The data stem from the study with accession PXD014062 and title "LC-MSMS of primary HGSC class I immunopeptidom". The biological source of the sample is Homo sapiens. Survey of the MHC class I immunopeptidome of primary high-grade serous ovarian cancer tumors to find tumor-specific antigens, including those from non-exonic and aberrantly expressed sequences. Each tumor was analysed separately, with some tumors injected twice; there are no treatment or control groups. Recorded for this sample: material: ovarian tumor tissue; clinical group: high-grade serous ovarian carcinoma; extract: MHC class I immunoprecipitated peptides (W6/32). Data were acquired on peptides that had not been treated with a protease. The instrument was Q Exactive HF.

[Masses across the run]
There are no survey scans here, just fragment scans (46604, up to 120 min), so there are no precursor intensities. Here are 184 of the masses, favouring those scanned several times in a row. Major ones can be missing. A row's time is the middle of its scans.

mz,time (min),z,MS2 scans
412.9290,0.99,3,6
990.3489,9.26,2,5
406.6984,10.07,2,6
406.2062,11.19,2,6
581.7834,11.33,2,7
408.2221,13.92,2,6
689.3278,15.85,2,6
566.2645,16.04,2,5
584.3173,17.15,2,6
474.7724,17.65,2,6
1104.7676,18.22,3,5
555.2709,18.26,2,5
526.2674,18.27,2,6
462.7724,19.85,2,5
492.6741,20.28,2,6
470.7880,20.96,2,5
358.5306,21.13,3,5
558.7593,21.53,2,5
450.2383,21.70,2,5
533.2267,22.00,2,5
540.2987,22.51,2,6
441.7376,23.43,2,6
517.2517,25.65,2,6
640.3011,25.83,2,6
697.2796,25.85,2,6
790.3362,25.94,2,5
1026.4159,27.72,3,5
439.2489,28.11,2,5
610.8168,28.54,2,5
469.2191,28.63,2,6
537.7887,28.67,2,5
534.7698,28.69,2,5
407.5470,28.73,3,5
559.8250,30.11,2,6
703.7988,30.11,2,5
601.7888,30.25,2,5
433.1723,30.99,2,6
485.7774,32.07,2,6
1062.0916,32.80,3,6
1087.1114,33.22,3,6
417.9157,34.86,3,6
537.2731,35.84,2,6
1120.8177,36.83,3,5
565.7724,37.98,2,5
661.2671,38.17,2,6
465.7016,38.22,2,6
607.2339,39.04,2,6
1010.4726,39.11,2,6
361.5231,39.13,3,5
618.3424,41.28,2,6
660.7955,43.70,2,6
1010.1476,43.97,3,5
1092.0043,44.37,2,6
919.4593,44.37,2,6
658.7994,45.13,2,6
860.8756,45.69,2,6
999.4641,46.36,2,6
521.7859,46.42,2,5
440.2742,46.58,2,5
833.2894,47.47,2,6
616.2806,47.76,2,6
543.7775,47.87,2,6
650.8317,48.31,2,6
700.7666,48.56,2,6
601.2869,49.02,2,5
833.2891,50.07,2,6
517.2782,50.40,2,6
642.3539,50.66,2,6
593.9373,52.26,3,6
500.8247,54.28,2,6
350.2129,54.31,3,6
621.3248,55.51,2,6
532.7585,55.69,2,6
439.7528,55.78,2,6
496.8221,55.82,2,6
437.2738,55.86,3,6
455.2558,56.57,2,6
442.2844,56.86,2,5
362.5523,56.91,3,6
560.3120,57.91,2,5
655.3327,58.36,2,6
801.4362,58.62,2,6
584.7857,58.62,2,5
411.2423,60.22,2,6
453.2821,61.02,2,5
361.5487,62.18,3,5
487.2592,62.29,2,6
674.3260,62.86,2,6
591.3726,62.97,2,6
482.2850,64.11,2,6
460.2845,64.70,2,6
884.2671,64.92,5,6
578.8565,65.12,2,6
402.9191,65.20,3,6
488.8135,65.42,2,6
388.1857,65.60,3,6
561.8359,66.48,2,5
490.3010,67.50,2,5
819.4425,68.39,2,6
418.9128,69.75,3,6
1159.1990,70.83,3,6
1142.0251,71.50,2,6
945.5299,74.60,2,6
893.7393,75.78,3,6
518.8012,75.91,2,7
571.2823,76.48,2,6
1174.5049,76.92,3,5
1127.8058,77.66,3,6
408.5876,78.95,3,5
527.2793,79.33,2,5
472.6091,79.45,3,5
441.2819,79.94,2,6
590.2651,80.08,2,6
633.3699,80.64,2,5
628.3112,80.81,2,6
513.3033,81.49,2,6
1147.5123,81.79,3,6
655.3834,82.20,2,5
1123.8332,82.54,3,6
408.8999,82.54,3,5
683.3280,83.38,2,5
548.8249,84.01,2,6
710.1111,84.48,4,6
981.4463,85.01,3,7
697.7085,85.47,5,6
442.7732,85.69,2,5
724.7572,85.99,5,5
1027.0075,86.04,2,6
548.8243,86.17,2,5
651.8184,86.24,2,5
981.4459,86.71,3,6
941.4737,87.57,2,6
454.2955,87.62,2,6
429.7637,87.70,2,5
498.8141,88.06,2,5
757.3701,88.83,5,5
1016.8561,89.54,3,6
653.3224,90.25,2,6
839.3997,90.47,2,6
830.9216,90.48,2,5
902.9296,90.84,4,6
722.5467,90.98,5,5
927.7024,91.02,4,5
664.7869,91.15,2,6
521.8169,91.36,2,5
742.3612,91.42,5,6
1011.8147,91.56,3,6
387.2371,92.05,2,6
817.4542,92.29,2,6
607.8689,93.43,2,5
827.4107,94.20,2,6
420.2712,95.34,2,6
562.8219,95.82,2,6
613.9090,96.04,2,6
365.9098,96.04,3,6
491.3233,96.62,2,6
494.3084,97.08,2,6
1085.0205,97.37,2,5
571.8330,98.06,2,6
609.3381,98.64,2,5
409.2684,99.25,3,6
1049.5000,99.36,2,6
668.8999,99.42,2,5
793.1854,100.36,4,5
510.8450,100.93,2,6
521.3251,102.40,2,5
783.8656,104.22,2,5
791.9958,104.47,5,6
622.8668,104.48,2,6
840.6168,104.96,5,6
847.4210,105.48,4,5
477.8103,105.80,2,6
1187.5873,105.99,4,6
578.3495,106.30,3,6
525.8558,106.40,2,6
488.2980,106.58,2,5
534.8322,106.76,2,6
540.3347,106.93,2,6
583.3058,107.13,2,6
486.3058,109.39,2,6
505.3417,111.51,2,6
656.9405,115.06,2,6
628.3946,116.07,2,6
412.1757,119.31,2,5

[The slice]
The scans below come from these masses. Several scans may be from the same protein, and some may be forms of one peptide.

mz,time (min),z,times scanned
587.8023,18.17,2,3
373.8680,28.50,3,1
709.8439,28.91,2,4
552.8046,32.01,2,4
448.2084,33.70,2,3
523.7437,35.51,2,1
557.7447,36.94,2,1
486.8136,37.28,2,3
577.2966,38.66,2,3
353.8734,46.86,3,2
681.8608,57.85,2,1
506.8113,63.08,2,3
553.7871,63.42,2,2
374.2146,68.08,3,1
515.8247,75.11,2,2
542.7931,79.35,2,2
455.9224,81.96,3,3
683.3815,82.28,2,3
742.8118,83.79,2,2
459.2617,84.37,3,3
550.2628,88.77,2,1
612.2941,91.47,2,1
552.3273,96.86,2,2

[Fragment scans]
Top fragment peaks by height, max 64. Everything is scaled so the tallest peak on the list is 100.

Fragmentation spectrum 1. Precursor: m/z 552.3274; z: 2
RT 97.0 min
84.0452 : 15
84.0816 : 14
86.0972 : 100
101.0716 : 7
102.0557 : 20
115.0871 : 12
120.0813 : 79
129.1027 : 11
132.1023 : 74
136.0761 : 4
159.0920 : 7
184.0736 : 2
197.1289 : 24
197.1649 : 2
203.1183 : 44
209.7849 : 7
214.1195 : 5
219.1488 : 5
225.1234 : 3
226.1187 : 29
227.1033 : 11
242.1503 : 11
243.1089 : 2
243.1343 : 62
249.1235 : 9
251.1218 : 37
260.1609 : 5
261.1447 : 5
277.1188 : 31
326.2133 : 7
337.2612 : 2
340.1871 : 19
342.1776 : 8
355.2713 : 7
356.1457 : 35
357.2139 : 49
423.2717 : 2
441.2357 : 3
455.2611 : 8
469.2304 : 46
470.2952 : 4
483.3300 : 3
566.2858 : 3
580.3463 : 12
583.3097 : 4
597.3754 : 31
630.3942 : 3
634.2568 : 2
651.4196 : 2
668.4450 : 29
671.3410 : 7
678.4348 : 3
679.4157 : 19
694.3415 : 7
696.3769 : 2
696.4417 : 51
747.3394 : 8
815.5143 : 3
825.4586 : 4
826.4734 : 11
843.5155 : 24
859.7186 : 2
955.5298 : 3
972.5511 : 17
Proposed peptide: KLIQNVFEI [99%]
Source protein: Exocyst complex component 5 (EXOC5, O00471)
Assigned peaks: 86.0972: Imm-L/I; 120.0813: Imm-F; 132.1023: y1; 243.1343: y2-H2O; 696.4417: b6; 277.1188: int FE; 597.3754: b5; 668.4450: a6; 843.5155: b7; 102.0557: Imm-E; 679.4157: b6-NH3; 972.5511: b8; 84.0452: Imm-E-H2O; 84.0816: Imm-K-NH3; 580.3463: b5-NH3; 242.1503: int IQ; 249.1235: int FE-CO; 342.1776: int QNV; 455.2611: int IQNV; 101.0716: Imm-Q; 355.2713: b3; 214.1195: int NV; 261.1447: y2; 955.5298: b8-NH3; 815.5143: a7; 483.3300: b4; 678.4348: b6-H2O; 243.1089: int QN; 337.2612: b3-H2O

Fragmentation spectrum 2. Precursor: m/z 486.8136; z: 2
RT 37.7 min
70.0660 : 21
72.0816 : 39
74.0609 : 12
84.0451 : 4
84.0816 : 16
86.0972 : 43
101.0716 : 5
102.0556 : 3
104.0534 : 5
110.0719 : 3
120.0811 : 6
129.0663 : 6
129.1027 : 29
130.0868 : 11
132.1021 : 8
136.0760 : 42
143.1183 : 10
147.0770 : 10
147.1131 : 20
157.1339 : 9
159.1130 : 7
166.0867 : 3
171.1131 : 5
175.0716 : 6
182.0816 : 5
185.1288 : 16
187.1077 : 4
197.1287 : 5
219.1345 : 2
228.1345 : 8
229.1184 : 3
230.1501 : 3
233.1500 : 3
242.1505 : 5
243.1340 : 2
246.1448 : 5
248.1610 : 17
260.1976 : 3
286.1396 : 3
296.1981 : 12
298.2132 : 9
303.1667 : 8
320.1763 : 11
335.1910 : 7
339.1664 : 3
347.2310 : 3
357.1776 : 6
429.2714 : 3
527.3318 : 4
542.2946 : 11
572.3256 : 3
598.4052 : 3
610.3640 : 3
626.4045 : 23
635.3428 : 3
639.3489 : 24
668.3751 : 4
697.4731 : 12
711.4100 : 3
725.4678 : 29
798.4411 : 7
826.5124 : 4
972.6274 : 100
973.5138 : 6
Proposed peptide: RILSGVVTK [80%]
Source protein: Small ribosomal subunit protein uS17 (RPS11, P62280), if the peptide is right
Assigned peaks: 972.6274: precursor; 86.0972: Imm-L/I; 72.0816: Imm-V; 129.1027: y1-H2O; 725.4678: b7; 626.4045: b6; 147.1131: y1; 248.1610: y2; 84.0816: Imm-K-NH3; 697.4731: a7; 74.0609: Imm-T; 130.0868: y1-NH3; 826.5124: b8; 527.3318: b5; 598.4052: a6; 347.2310: y3; 230.1501: y2-H2O; 429.2714: y4-NH3

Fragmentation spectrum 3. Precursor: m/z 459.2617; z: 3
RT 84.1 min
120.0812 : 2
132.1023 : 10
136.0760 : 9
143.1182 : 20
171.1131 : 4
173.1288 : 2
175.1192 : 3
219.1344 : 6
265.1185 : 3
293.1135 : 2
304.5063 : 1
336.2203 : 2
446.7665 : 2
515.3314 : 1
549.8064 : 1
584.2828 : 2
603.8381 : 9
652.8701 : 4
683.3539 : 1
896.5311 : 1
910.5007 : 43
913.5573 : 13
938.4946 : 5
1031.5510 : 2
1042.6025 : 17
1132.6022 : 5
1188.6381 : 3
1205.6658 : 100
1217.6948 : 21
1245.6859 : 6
Proposed peptide: AVYELERILNR [99%]
Source protein: DNA-directed RNA polymerase I subunit RPA1 (POLR1A, O95602)
Assigned peaks: 1205.6658: y9; 143.1182: a2; 1042.6025: y8; 913.5573: y7; 136.0760: Imm-Y; 171.1131: b2; 652.8701: y10 2+; 175.1192: y1; 265.1185: int YE-CO; 1188.6381: y9-NH3; 293.1135: int YE; 336.2203: y5 2+; 896.5311: y7-NH3; 515.3314: y4

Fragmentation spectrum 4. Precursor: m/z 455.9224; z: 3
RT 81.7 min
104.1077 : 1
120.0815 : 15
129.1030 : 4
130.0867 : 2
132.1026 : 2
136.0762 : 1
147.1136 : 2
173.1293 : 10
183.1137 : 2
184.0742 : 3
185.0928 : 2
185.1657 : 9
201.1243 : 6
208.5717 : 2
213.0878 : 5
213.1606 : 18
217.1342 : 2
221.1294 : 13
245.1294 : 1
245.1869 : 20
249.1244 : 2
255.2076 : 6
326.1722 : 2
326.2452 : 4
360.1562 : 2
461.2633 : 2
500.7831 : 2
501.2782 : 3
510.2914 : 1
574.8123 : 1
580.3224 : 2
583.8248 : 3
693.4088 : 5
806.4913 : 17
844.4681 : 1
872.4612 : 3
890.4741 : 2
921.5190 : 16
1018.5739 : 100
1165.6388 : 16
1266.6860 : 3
Proposed peptide: VTFPDIIRNYK [99%]
Source protein: Signal transducer and activator of transcription 1-alpha/beta (STAT1, P42224)
Assigned peaks: 1018.5739: y8; 806.4913: y6; 1165.6388: y9; 921.5190: y7; 120.0815: Imm-F; 221.1294: int TF-CO; 173.1293: a2; 201.1243: b2; 213.0878: int PD; 693.4088: y5; 129.1030: y1-H2O; 501.2782: y8-NH3 2+; 1266.6860: y10; 147.1136: y1; 500.7831: y8-H2O 2+; 580.3224: y4; 217.1342: int FP-CO; 360.1562: int FPD; 249.1244: int TF; 326.1722: int PDI; 183.1137: b2-H2O; 130.0867: y1-NH3; 461.2633: y7 2+; 185.0928: int PD-CO; 136.0762: Imm-Y; 574.8123: y9-NH3 2+; 245.1294: int FP

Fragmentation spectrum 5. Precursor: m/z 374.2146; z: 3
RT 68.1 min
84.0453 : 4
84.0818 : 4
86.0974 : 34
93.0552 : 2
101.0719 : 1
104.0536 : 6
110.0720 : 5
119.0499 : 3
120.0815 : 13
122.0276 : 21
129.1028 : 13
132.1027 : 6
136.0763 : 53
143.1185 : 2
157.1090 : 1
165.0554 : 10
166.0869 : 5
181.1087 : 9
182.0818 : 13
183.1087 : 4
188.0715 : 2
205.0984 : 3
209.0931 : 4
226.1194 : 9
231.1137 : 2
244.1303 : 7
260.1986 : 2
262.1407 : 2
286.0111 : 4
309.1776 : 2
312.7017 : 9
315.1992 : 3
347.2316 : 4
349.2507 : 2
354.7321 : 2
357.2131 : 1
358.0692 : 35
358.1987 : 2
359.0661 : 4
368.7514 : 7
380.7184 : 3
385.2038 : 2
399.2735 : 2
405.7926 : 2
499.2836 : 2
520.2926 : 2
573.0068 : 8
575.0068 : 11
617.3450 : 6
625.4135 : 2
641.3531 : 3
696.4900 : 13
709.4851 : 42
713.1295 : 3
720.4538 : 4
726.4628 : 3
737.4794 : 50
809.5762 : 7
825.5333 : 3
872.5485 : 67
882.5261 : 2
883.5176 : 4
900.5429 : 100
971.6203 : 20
Proposed peptide: RPRLTIYVC [99%]
Source protein: Upstream-binding protein 1 (UBP1, Q9NZI7) (or a close relative)
Assigned peaks: 900.5429: b7; 872.5485: a7; 136.0763: Imm-Y; 737.4794: b6; 709.4851: a6; 86.0974: Imm-L/I; 122.0276: y1; 312.7017: b5 2+; 720.4538: b6-NH3; 883.5176: b7-NH3; 882.5261: b7-H2O

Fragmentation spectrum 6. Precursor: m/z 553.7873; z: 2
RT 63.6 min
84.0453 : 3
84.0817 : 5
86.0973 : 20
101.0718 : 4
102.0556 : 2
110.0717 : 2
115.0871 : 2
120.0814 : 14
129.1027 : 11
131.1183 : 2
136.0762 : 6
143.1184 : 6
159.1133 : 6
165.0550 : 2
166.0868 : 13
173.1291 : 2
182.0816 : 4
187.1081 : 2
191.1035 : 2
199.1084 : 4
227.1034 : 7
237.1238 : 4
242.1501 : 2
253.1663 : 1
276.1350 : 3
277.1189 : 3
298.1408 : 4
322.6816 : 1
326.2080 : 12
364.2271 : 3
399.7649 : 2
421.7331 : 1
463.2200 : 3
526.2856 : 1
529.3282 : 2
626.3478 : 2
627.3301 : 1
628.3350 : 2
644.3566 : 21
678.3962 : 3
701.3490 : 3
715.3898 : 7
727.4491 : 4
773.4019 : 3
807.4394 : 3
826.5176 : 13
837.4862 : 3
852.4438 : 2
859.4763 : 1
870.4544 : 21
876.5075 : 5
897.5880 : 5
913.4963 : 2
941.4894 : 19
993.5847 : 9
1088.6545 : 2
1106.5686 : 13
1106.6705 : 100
Proposed peptide: RMKIDPEAF [75%]
Source protein: Stalled ribosome sensor GCN1 (GCN1, Q92616), if the peptide is right
Assigned peaks: 644.3566: b5; 870.4544: b7; 86.0973: Imm-L/I; 941.4894: b8; 120.0814: Imm-F; 1106.5686: precursor; 166.0868: y1; 84.0817: Imm-K-NH3; 298.1408: int PEA; 237.1238: y2; 463.2200: y4; 84.0453: Imm-E-H2O; 529.3282: b4; 626.3478: b5-H2O; 913.4963: a8; 852.4438: b7-H2O; 102.0556: Imm-E; 322.6816: b5 2+; 627.3301: b5-NH3

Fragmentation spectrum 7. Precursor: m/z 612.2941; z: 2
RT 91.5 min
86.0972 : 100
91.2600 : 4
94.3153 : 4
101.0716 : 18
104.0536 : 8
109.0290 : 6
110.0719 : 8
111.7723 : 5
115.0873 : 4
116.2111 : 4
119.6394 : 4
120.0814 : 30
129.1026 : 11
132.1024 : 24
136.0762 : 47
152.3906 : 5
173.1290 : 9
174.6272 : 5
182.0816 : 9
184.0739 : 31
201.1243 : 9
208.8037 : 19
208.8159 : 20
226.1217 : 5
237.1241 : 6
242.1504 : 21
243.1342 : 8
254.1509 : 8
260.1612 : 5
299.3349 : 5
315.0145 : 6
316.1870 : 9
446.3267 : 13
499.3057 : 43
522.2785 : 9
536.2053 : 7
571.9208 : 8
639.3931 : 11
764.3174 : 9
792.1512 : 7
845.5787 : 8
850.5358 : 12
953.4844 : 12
Proposed peptide: no peptide assigned

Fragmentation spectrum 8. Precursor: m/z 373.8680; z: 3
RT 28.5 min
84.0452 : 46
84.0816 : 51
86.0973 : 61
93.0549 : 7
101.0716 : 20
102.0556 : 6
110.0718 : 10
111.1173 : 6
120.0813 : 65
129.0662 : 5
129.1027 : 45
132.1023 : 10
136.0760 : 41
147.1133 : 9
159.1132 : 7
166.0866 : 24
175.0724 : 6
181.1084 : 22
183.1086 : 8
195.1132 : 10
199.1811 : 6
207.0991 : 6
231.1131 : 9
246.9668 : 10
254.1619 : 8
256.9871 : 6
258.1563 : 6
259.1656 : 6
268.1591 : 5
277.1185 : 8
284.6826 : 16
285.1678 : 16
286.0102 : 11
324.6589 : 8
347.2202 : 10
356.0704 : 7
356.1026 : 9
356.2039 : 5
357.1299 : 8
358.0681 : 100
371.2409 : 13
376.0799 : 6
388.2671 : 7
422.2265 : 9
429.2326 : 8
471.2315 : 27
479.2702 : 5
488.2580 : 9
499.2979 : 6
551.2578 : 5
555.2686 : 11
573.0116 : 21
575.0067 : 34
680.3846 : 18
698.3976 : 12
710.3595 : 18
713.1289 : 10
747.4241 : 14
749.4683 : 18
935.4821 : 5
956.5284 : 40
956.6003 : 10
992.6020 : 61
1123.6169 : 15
Proposed peptide: RQADKVQQF [99%]
Source protein: Phosphorylase b kinase regulatory subunit beta (PHKB, Q93100)
Assigned peaks: 120.0813: Imm-F; 84.0816: Imm-K-NH3; 84.0452: Imm-Q-NH3; 471.2315: b4; 166.0866: y1; 101.0716: Imm-Q; 680.3846: b6-H2O; 285.1678: b2; 698.3976: b6; 277.1185: y2-NH3; 356.2039: b3

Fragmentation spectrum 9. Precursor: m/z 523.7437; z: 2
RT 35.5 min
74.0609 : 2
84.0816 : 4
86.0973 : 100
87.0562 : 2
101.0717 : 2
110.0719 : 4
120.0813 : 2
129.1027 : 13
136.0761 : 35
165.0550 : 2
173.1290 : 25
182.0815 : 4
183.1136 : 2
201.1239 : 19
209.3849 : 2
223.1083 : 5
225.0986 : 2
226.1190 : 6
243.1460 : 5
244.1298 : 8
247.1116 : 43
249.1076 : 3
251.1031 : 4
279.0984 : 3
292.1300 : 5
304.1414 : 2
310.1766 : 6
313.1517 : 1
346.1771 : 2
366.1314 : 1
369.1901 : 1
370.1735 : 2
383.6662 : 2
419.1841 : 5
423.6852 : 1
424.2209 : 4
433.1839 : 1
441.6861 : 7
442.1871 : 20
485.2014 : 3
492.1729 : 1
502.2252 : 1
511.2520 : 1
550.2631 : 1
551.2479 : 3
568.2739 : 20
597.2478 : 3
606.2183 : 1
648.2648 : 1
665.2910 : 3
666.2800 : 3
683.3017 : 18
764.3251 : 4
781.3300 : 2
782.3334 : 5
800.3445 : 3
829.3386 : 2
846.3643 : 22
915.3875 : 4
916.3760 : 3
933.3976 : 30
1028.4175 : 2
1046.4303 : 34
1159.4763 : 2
Proposed peptide: ISYDGSNKY [99%]
Source protein: Immunoglobulin heavy variable 3-30-5 (IGHV3-30-5, P0DP03) (or a close relative)
Assigned peaks: 86.0973: Imm-L/I; 136.0761: Imm-Y; 933.3976: y8; 173.1290: a2; 846.3643: y7; 568.2739: y5; 201.1239: b2; 683.3017: y6; 310.1766: y2; 243.1460: int NK; 223.1083: int SY-CO; 182.0815: y1; 424.2209: y3; 915.3875: y8-H2O; 84.0816: Imm-K-NH3; 251.1031: int SY; 916.3760: y8-NH3; 551.2479: y5-NH3; 279.0984: int YD; 665.2910: y6-H2O; 666.2800: y6-NH3; 829.3386: y7-NH3; 183.1136: b2-H2O; 87.0562: Imm-N; 346.1771: b3-H2O; 511.2520: y4; 366.1314: int SYD; 550.2631: y5-H2O; 423.6852: y7 2+

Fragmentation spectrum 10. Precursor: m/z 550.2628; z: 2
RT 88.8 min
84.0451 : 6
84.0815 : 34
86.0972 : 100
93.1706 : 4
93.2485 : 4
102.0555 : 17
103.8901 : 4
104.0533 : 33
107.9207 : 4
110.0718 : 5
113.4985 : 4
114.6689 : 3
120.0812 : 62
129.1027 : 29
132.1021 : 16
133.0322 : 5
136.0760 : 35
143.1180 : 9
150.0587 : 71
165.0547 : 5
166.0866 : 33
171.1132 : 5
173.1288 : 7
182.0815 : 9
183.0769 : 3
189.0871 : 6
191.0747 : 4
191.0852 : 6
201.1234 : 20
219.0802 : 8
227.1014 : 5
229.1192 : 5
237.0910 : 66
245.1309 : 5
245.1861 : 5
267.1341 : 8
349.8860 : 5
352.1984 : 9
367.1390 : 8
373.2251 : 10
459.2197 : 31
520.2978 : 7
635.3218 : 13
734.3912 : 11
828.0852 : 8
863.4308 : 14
Proposed peptide: KMIFDVESM [99%]
Source protein: Poly [ADP-ribose] polymerase 1 (PARP1, P09874)
Assigned peaks: 86.0972: Imm-L/I; 150.0587: y1; 237.0910: y2; 120.0812: Imm-F; 84.0815: Imm-K-NH3; 104.0533: Imm-M; 201.1234: int VE-CO; 102.0555: Imm-E; 863.4308: b7; 635.3218: b5; 734.3912: b6; 373.2251: b3; 219.0802: y2-H2O; 520.2978: b4; 84.0451: Imm-E-H2O; 229.1192: int VE; 245.1309: int MI

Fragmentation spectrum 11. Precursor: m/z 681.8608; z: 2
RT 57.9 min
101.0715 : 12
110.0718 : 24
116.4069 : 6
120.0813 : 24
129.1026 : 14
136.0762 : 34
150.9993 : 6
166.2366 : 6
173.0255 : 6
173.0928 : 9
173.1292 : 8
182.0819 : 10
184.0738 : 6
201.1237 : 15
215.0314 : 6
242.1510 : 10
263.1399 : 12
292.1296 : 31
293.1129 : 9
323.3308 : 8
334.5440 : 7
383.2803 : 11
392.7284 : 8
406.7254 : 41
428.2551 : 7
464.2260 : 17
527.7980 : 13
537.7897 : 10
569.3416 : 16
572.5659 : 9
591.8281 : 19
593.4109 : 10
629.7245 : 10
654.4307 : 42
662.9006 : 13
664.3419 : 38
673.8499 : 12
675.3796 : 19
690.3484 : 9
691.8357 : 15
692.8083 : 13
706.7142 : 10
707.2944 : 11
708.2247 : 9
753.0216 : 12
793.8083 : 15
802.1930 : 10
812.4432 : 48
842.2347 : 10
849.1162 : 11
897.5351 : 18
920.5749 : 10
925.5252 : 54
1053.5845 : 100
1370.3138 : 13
Proposed peptide: RLIYEHLQQY [99%]
Source protein: Exocyst complex component 5 (EXOC5, O00471)
Assigned peaks: 1053.5845: b8; 925.5252: b7; 812.4432: b6; 406.7254: b6 2+; 136.0762: Imm-Y; 292.1296: y2-H2O; 110.0718: Imm-H; 675.3796: b5; 897.5351: a7; 101.0715: Imm-Q; 383.2803: b3; 182.0819: y1; 293.1129: y2-NH3

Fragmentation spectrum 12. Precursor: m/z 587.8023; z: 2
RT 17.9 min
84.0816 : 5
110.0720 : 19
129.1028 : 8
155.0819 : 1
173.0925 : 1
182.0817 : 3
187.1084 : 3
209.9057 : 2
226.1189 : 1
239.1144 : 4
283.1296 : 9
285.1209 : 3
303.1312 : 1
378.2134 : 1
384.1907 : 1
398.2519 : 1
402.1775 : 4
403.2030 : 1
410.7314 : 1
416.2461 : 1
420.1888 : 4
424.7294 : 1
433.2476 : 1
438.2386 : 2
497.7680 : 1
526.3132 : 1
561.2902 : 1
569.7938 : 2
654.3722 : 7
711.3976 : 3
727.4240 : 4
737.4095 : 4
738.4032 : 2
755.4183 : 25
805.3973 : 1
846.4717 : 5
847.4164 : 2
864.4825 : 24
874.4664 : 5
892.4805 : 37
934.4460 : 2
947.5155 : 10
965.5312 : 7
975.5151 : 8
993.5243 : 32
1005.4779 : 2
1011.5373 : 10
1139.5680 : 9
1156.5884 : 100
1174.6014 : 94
Proposed peptide: RIQQQTHTY [99%]
Source protein: RNA-binding E3 ubiquitin-protein ligase MEX3C (MEX3C, Q5U5Q3) (or a close relative)
Assigned peaks: 1174.6014: precursor; 892.4805: b7; 993.5243: b8; 755.4183: b6; 864.4825: a7; 110.0720: Imm-H; 283.1296: y2; 975.5151: b8-H2O; 654.3722: b5; 965.5312: a8; 874.4664: b7-H2O; 420.1888: y3; 727.4240: a6; 737.4095: b6-H2O; 402.1775: y3-H2O; 182.0817: y1; 398.2519: b3; 378.2134: b6 2+; 526.3132: b4

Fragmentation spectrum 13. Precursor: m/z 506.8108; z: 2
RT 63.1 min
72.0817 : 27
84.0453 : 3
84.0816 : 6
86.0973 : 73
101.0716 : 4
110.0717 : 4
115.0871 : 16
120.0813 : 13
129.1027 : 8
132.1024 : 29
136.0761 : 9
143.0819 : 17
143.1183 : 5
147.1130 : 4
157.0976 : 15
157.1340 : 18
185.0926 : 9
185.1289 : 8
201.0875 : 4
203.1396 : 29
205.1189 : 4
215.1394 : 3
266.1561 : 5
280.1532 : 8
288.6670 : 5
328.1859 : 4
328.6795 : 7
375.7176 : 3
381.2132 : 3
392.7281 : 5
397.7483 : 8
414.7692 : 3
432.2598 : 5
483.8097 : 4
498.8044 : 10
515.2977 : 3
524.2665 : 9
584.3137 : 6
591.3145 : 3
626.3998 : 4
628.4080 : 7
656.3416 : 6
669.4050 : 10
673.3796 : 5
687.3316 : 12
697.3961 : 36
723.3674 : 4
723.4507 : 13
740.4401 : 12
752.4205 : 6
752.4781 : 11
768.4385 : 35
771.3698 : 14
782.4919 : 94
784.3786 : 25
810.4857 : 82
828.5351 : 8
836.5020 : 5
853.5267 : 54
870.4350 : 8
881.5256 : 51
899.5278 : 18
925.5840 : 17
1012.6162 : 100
Proposed peptide: SPKRDLIAL [99%]
Source protein: Anaphase-promoting complex subunit 4 (ANAPC4, Q9UJX5)
Assigned peaks: 1012.6162: precursor; 782.4919: a7; 810.4857: b7; 86.0973: Imm-L/I; 853.5267: a8; 881.5256: b8; 697.3961: b6; 203.1396: y2; 132.1024: y1; 925.5840: y8; 157.0976: a2; 723.4507: int PKRDLI; 669.4050: a6; 185.0926: b2; 828.5351: y7; 185.1289: y2-H2O; 584.3137: b5; 84.0816: Imm-K-NH3; 432.2598: b8-H2O 2+; 414.7692: y7 2+

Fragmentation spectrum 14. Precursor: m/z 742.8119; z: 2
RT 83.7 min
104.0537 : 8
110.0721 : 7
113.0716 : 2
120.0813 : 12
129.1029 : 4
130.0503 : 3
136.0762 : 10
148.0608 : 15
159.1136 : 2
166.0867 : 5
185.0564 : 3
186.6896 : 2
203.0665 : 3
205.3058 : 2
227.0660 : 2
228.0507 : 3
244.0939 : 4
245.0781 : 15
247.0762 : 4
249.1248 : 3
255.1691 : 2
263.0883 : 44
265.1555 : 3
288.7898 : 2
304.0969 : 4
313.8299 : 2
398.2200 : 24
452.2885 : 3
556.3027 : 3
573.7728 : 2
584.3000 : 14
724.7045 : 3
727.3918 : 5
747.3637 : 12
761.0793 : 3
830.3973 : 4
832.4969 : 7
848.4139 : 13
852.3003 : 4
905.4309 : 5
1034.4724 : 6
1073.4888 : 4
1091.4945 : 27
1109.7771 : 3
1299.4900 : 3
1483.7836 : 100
Proposed peptide: FLHWYTGEGMDE [99%]
Source protein: Tubulin beta chain (TUBB, P07437) (or a close relative)
Assigned peaks: 263.0883: y2; 1091.4945: b9; 398.2200: b3; 148.0608: y1; 245.0781: y2-H2O; 584.3000: b4; 848.4139: b6; 120.0813: Imm-F; 747.3637: b5; 136.0762: Imm-Y; 104.0537: Imm-M; 110.0721: Imm-H; 1034.4724: b8; 905.4309: b7; 247.0762: int MD; 304.0969: int GMD; 244.0939: int GEG; 1073.4888: b9-H2O; 830.3973: b6-H2O; 556.3027: a4; 130.0503: y1-H2O

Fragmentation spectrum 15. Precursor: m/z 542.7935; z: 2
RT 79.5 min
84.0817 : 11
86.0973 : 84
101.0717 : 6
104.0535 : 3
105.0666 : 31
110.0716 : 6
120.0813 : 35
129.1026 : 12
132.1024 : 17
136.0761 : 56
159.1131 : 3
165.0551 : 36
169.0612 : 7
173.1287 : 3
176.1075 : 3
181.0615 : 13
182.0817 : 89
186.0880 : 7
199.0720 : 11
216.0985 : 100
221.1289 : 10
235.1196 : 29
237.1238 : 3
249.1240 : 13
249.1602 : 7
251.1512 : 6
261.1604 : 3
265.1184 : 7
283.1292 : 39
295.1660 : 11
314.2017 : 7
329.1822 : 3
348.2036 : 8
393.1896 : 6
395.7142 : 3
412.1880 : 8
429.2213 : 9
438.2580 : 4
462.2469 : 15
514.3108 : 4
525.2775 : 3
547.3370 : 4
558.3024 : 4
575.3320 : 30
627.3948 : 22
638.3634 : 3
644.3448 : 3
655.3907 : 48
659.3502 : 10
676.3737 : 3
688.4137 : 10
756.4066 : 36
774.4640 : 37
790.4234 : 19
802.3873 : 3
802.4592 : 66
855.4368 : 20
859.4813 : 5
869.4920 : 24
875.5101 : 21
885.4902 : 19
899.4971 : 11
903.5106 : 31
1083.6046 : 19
Proposed peptide: SQIPHLNLY [95%]
Source protein: Zinc finger protein 555 (ZNF555, Q8NEP9)
Assigned peaks: 216.0985: b2; 182.0817: y1; 86.0973: Imm-L/I; 136.0761: Imm-Y; 756.4066: y6; 903.5106: b8; 575.3320: int PHLNL; 235.1196: int PH; 869.4920: y7; 875.5101: a8; 885.4902: b8-H2O; 790.4234: b7; 462.2469: int PHLN; 295.1660: y2; 199.0720: b2-NH3; 659.3502: y5; 348.2036: int IPH; 101.0717: Imm-Q; 110.0716: Imm-H; 251.1512: int HL; 395.7142: b7 2+; 676.3737: b6; 329.1822: b3
Probably mixed in: GQSRLIFTY, 2+, precursor 542.79. Ions: 186.0880: b2; 283.1292: y2; 429.2213: b4; 655.3907: b6; 802.4592: b7; 899.4971: y7

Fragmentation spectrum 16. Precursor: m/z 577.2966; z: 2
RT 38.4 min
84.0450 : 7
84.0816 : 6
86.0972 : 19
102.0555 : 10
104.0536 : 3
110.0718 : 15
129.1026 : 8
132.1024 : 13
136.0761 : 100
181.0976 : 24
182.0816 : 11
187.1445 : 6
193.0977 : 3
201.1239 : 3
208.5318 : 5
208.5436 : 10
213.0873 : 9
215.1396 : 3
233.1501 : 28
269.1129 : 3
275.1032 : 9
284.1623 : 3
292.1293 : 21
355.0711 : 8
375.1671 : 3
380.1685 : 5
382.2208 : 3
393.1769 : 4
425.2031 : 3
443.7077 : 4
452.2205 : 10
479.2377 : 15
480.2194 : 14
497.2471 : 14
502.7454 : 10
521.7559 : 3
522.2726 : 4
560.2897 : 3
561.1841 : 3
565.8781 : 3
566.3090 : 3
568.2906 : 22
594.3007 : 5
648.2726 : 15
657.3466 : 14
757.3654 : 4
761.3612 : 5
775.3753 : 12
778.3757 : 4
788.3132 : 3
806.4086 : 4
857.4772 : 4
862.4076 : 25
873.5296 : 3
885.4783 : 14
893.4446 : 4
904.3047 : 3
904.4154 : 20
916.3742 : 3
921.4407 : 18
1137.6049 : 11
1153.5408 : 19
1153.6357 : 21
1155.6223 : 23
Proposed peptide: QPRDPPTETL [99%]
Source protein: FK506-binding protein-like (FKBPL, Q9UIM3)
Assigned peaks: 233.1501: y2; 568.2906: precursor-H2O 2+; 904.4154: b8-NH3; 86.0972: Imm-L/I; 921.4407: b8; 479.2377: b4-H2O; 480.2194: b4-NH3; 657.3466: y6; 497.2471: b4; 132.1024: y1; 775.3753: b7-NH3; 102.0555: Imm-E; 452.2205: b8-H2O 2+; 502.7454: b9-H2O 2+; 84.0450: Imm-E-H2O; 594.3007: b5; 893.4446: a8; 566.3090: a5; 382.2208: b3; 215.1396: y2-H2O; 425.2031: int PPTE; 560.2897: y5

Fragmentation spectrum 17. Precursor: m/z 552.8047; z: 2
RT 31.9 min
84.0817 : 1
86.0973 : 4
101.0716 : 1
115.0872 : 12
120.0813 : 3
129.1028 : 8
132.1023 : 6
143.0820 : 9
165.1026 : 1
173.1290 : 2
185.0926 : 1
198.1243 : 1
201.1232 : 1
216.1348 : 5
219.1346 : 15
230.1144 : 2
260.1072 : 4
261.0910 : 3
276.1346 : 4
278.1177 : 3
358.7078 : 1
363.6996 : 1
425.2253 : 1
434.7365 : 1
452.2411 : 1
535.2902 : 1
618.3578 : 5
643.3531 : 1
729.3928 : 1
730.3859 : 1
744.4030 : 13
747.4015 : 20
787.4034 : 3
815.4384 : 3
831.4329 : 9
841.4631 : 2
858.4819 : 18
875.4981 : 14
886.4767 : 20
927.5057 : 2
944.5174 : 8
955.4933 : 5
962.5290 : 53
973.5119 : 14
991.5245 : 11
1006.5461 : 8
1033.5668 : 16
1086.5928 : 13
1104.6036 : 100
Proposed peptide: AASKERSGVSL [99%]
Source protein: Histone H1.3 (H1-3, P16402) (or a close relative)
Assigned peaks: 1104.6036: precursor; 962.5290: y9; 747.4015: y7; 886.4767: b9; 858.4819: a9; 1033.5668: y10; 219.1346: y2; 875.4981: y8; 973.5119: b10; 115.0872: a2; 143.0820: b2; 944.5174: y9-H2O; 132.1023: y1; 955.4933: b10-H2O; 618.3578: y6; 216.1348: int SK; 86.0973: Imm-L/I; 787.4034: b8; 230.1144: b3; 84.0817: Imm-K-NH3; 201.1232: y2-H2O; 198.1243: int SK-H2O; 643.3531: b6; 434.7365: b9-H2O 2+; 729.3928: y7-H2O; 730.3859: b7

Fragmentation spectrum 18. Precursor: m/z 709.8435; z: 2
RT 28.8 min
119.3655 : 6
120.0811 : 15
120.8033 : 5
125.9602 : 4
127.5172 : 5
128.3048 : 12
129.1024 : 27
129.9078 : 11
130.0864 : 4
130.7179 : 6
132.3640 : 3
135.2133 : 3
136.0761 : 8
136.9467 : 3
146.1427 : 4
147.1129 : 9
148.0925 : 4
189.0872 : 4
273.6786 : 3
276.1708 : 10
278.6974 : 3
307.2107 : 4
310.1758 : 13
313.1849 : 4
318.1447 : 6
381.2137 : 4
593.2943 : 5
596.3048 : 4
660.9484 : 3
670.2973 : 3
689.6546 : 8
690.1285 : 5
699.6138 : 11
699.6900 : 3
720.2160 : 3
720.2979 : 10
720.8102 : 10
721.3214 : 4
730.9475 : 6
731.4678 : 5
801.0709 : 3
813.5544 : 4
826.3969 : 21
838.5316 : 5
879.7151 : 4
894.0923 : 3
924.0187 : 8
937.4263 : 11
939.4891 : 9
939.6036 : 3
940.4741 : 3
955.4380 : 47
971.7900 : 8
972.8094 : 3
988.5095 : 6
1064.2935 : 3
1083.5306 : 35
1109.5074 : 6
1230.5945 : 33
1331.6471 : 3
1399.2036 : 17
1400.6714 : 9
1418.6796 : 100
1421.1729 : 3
Proposed peptide: STFKETENTAYK [99%]
Source protein: WD repeat-containing protein 44 (WDR44, Q5JSH3)
Assigned peaks: 1418.6796: precursor; 955.4380: y8; 1083.5306: y9; 1230.5945: y10; 129.1024: y1-H2O; 826.3969: y7; 120.0811: Imm-F; 310.1758: y2; 937.4263: b8; 147.1129: y1; 136.0761: Imm-Y; 318.1447: b3-H2O; 1109.5074: b10; 593.2943: b5; 130.0864: y1-NH3; 596.3048: y5; 189.0872: b2; 381.2137: y3; 1331.6471: y11

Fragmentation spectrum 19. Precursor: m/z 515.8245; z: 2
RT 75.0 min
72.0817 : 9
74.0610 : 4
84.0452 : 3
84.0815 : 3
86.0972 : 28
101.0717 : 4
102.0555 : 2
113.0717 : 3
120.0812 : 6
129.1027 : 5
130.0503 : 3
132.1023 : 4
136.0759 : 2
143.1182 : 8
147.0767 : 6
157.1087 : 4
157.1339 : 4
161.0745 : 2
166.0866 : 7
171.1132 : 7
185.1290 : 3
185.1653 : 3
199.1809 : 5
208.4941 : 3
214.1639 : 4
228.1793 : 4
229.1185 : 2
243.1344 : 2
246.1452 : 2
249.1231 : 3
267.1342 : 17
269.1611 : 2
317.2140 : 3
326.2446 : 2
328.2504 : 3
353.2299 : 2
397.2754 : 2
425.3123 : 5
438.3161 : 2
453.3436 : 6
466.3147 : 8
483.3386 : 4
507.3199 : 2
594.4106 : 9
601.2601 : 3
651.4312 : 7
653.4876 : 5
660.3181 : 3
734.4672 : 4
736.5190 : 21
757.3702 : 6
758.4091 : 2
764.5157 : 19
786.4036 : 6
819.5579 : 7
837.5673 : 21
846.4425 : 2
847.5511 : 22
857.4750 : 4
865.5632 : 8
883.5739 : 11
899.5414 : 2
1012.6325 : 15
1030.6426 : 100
Proposed peptide: RPVLKGLTF [99%]
Source protein: Antigen peptide transporter 2 (TAP2, Q03519)
Assigned peaks: 1030.6426: precursor; 86.0972: Imm-L/I; 847.5511: b8-H2O; 837.5673: a8; 736.5190: a7; 764.5157: b7; 267.1342: y2; 72.0817: Imm-V; 594.4106: b5; 865.5632: b8; 466.3147: b4; 166.0866: y1; 651.4312: b6; 120.0812: Imm-F; 74.0610: Imm-T; 317.2140: b6-H2O 2+; 84.0815: Imm-K-NH3; 249.1231: y2-H2O; 353.2299: b3; 438.3161: a4

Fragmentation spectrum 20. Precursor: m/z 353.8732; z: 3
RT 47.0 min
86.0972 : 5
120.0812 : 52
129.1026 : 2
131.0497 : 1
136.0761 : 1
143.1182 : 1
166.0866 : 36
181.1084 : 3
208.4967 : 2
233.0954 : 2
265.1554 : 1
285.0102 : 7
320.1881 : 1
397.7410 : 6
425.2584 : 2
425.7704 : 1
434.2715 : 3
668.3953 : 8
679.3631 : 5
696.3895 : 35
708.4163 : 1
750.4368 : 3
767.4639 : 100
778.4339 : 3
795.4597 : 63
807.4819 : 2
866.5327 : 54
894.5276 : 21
Proposed peptide: RPRTQGVVF [99%]
Source protein: 5' exonuclease Apollo (DCLRE1B, Q9H816)
Assigned peaks: 767.4639: a7; 795.4597: b7; 866.5327: a8; 120.0812: Imm-F; 166.0866: y1; 696.3895: b6; 894.5276: b8; 668.3953: a6; 679.3631: b6-NH3; 778.4339: b7-NH3; 320.1881: b5 2+; 265.1554: y2

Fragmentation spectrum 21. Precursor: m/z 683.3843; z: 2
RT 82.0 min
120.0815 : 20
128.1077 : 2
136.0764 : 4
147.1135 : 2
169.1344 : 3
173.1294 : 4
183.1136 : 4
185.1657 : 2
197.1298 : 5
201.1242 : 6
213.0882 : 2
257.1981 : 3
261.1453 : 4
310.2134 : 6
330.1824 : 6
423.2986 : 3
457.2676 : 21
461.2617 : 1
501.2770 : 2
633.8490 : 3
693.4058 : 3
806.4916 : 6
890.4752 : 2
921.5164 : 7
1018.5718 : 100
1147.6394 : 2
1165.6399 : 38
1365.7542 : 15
The same neutral mass as scan 4, at another charge and at about the same time. Recurring here: scan 4's b2, y1, y5, y6, y7, y7 2+, y8 and y9.
Proposed peptide: VTFPDIIRNYK [90%]
Source protein: Signal transducer and activator of transcription 1-alpha/beta (STAT1, P42224)
Assigned peaks: 1018.5718: y8; 1165.6399: y9; 120.0815: Imm-F; 1365.7542: precursor; 921.5164: y7; 806.4916: y6; 201.1242: b2; 330.1824: b3-H2O; 173.1294: a2; 183.1136: b2-H2O; 136.0764: Imm-Y; 693.4058: y5; 633.8490: y10 2+; 147.1135: y1; 213.0882: int PD; 501.2770: y8-NH3 2+; 1147.6394: y9-H2O; 461.2617: y7 2+

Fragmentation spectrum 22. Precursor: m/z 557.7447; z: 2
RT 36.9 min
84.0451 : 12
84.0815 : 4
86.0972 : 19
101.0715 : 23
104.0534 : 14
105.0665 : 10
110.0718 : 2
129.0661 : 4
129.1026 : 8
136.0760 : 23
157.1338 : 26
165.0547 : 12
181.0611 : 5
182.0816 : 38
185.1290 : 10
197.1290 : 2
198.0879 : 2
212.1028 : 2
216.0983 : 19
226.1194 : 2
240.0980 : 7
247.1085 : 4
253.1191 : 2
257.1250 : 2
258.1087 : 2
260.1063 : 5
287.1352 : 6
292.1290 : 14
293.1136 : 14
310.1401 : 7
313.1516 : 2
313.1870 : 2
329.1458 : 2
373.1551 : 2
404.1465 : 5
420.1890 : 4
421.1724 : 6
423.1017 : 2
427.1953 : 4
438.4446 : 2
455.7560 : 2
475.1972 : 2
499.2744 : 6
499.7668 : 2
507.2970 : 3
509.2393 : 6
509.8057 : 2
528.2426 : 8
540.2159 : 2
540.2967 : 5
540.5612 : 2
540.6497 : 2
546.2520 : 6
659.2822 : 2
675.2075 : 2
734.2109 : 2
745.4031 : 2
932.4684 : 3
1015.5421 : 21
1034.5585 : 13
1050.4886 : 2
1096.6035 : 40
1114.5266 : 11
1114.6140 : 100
Proposed peptide: SQASATMQQY [99%]
Source protein: Oxidation resistance protein 1 (OXR1, Q8N573)
Assigned peaks: 182.0816: y1; 101.0715: Imm-Q; 136.0760: Imm-Y; 216.0983: b2; 292.1290: y2-H2O; 293.1136: y2-NH3; 104.0534: Imm-M; 84.0451: Imm-Q-NH3; 528.2426: b6-H2O; 310.1401: y2; 546.2520: b6; 287.1352: b3; 421.1724: y3-NH3; 420.1890: y3-H2O; 427.1953: b5-H2O; 198.0879: b2-H2O; 659.2822: b7-H2O

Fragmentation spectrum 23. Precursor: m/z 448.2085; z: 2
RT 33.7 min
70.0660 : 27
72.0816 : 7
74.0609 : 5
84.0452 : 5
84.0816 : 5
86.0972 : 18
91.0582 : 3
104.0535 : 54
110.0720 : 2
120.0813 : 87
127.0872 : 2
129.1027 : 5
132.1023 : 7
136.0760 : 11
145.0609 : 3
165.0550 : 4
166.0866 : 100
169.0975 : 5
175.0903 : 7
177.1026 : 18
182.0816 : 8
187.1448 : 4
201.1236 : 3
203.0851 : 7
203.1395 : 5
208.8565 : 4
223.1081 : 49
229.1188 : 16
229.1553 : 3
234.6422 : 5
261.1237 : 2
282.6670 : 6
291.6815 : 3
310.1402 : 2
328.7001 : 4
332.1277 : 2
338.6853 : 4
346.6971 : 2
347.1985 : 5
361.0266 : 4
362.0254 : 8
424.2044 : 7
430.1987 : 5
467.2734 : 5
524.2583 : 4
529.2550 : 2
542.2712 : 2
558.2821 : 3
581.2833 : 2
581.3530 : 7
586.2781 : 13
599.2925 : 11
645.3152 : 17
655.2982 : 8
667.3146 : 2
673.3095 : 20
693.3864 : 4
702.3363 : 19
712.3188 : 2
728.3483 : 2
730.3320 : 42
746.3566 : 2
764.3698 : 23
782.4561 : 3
Proposed peptide: MPRGSGSGF [99%]
Source protein: SAFB-like transcription modulator (SLTM, Q9NWH9)
Assigned peaks: 166.0866: y1; 120.0813: Imm-F; 104.0535: Imm-M; 223.1081: y2; 730.3320: b8; 70.0660: Imm-P; 764.3698: y8; 673.3095: b7; 702.3363: a8; 645.3152: a7; 586.2781: b6; 655.2982: b7-H2O; 145.0609: int GS; 558.2821: a6; 712.3188: b8-H2O; 746.3566: y8-H2O; 310.1402: y3; 529.2550: b5; 542.2712: int PRGSGS; 667.3146: y7

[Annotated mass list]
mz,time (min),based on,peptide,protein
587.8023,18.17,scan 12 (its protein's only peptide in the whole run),RIQQQTHTY,MEX3C (or a close relative) (rests on one peptide)
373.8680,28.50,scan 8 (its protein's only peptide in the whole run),RQADKVQQF,PHKB (rests on one peptide)
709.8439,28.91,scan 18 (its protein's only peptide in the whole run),STFKETENTAYK,WDR44 (rests on one peptide)
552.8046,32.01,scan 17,AASKERSGVSL,H1-3 (or a close relative)
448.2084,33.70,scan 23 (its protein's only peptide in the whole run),MPRGSGSGF,SLTM (rests on one peptide)
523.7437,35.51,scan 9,ISYDGSNKY,IGHV3-30-5 (or a close relative)
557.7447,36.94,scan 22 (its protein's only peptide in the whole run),SQASATMQQY,OXR1 (rests on one peptide)
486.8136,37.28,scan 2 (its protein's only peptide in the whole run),RILSGVVTK (uncertain),"RPS11, if the peptide is right (rests on one peptide)"
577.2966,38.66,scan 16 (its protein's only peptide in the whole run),QPRDPPTETL,FKBPL (rests on one peptide)
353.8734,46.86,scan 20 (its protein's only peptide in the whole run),RPRTQGVVF,DCLRE1B (rests on one peptide)
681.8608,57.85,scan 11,RLIYEHLQQY,EXOC5
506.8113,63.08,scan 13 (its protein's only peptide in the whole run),SPKRDLIAL,ANAPC4 (rests on one peptide)
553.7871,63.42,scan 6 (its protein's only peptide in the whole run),RMKIDPEAF (uncertain),"GCN1, if the peptide is right (rests on one peptide)"
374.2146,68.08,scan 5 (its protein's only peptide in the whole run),RPRLTIYVC,UBP1 (or a close relative) (rests on one peptide)
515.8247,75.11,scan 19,RPVLKGLTF,TAP2
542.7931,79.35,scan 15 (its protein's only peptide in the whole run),SQIPHLNLY,ZNF555 (rests on one peptide)
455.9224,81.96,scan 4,VTFPDIIRNYK,STAT1
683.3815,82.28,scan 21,VTFPDIIRNYK,STAT1
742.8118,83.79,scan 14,FLHWYTGEGMDE,TUBB (or a close relative)
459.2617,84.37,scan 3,AVYELERILNR,POLR1A
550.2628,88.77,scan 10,KMIFDVESM,PARP1
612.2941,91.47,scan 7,unknown,-
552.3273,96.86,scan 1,KLIQNVFEI,EXOC5

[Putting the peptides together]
- Scans 1 and 11: 2 peptides of Exocyst complex component 5 (EXOC5, O00471). These scans cover residues 274-282 and 612-621 of its 708 residues.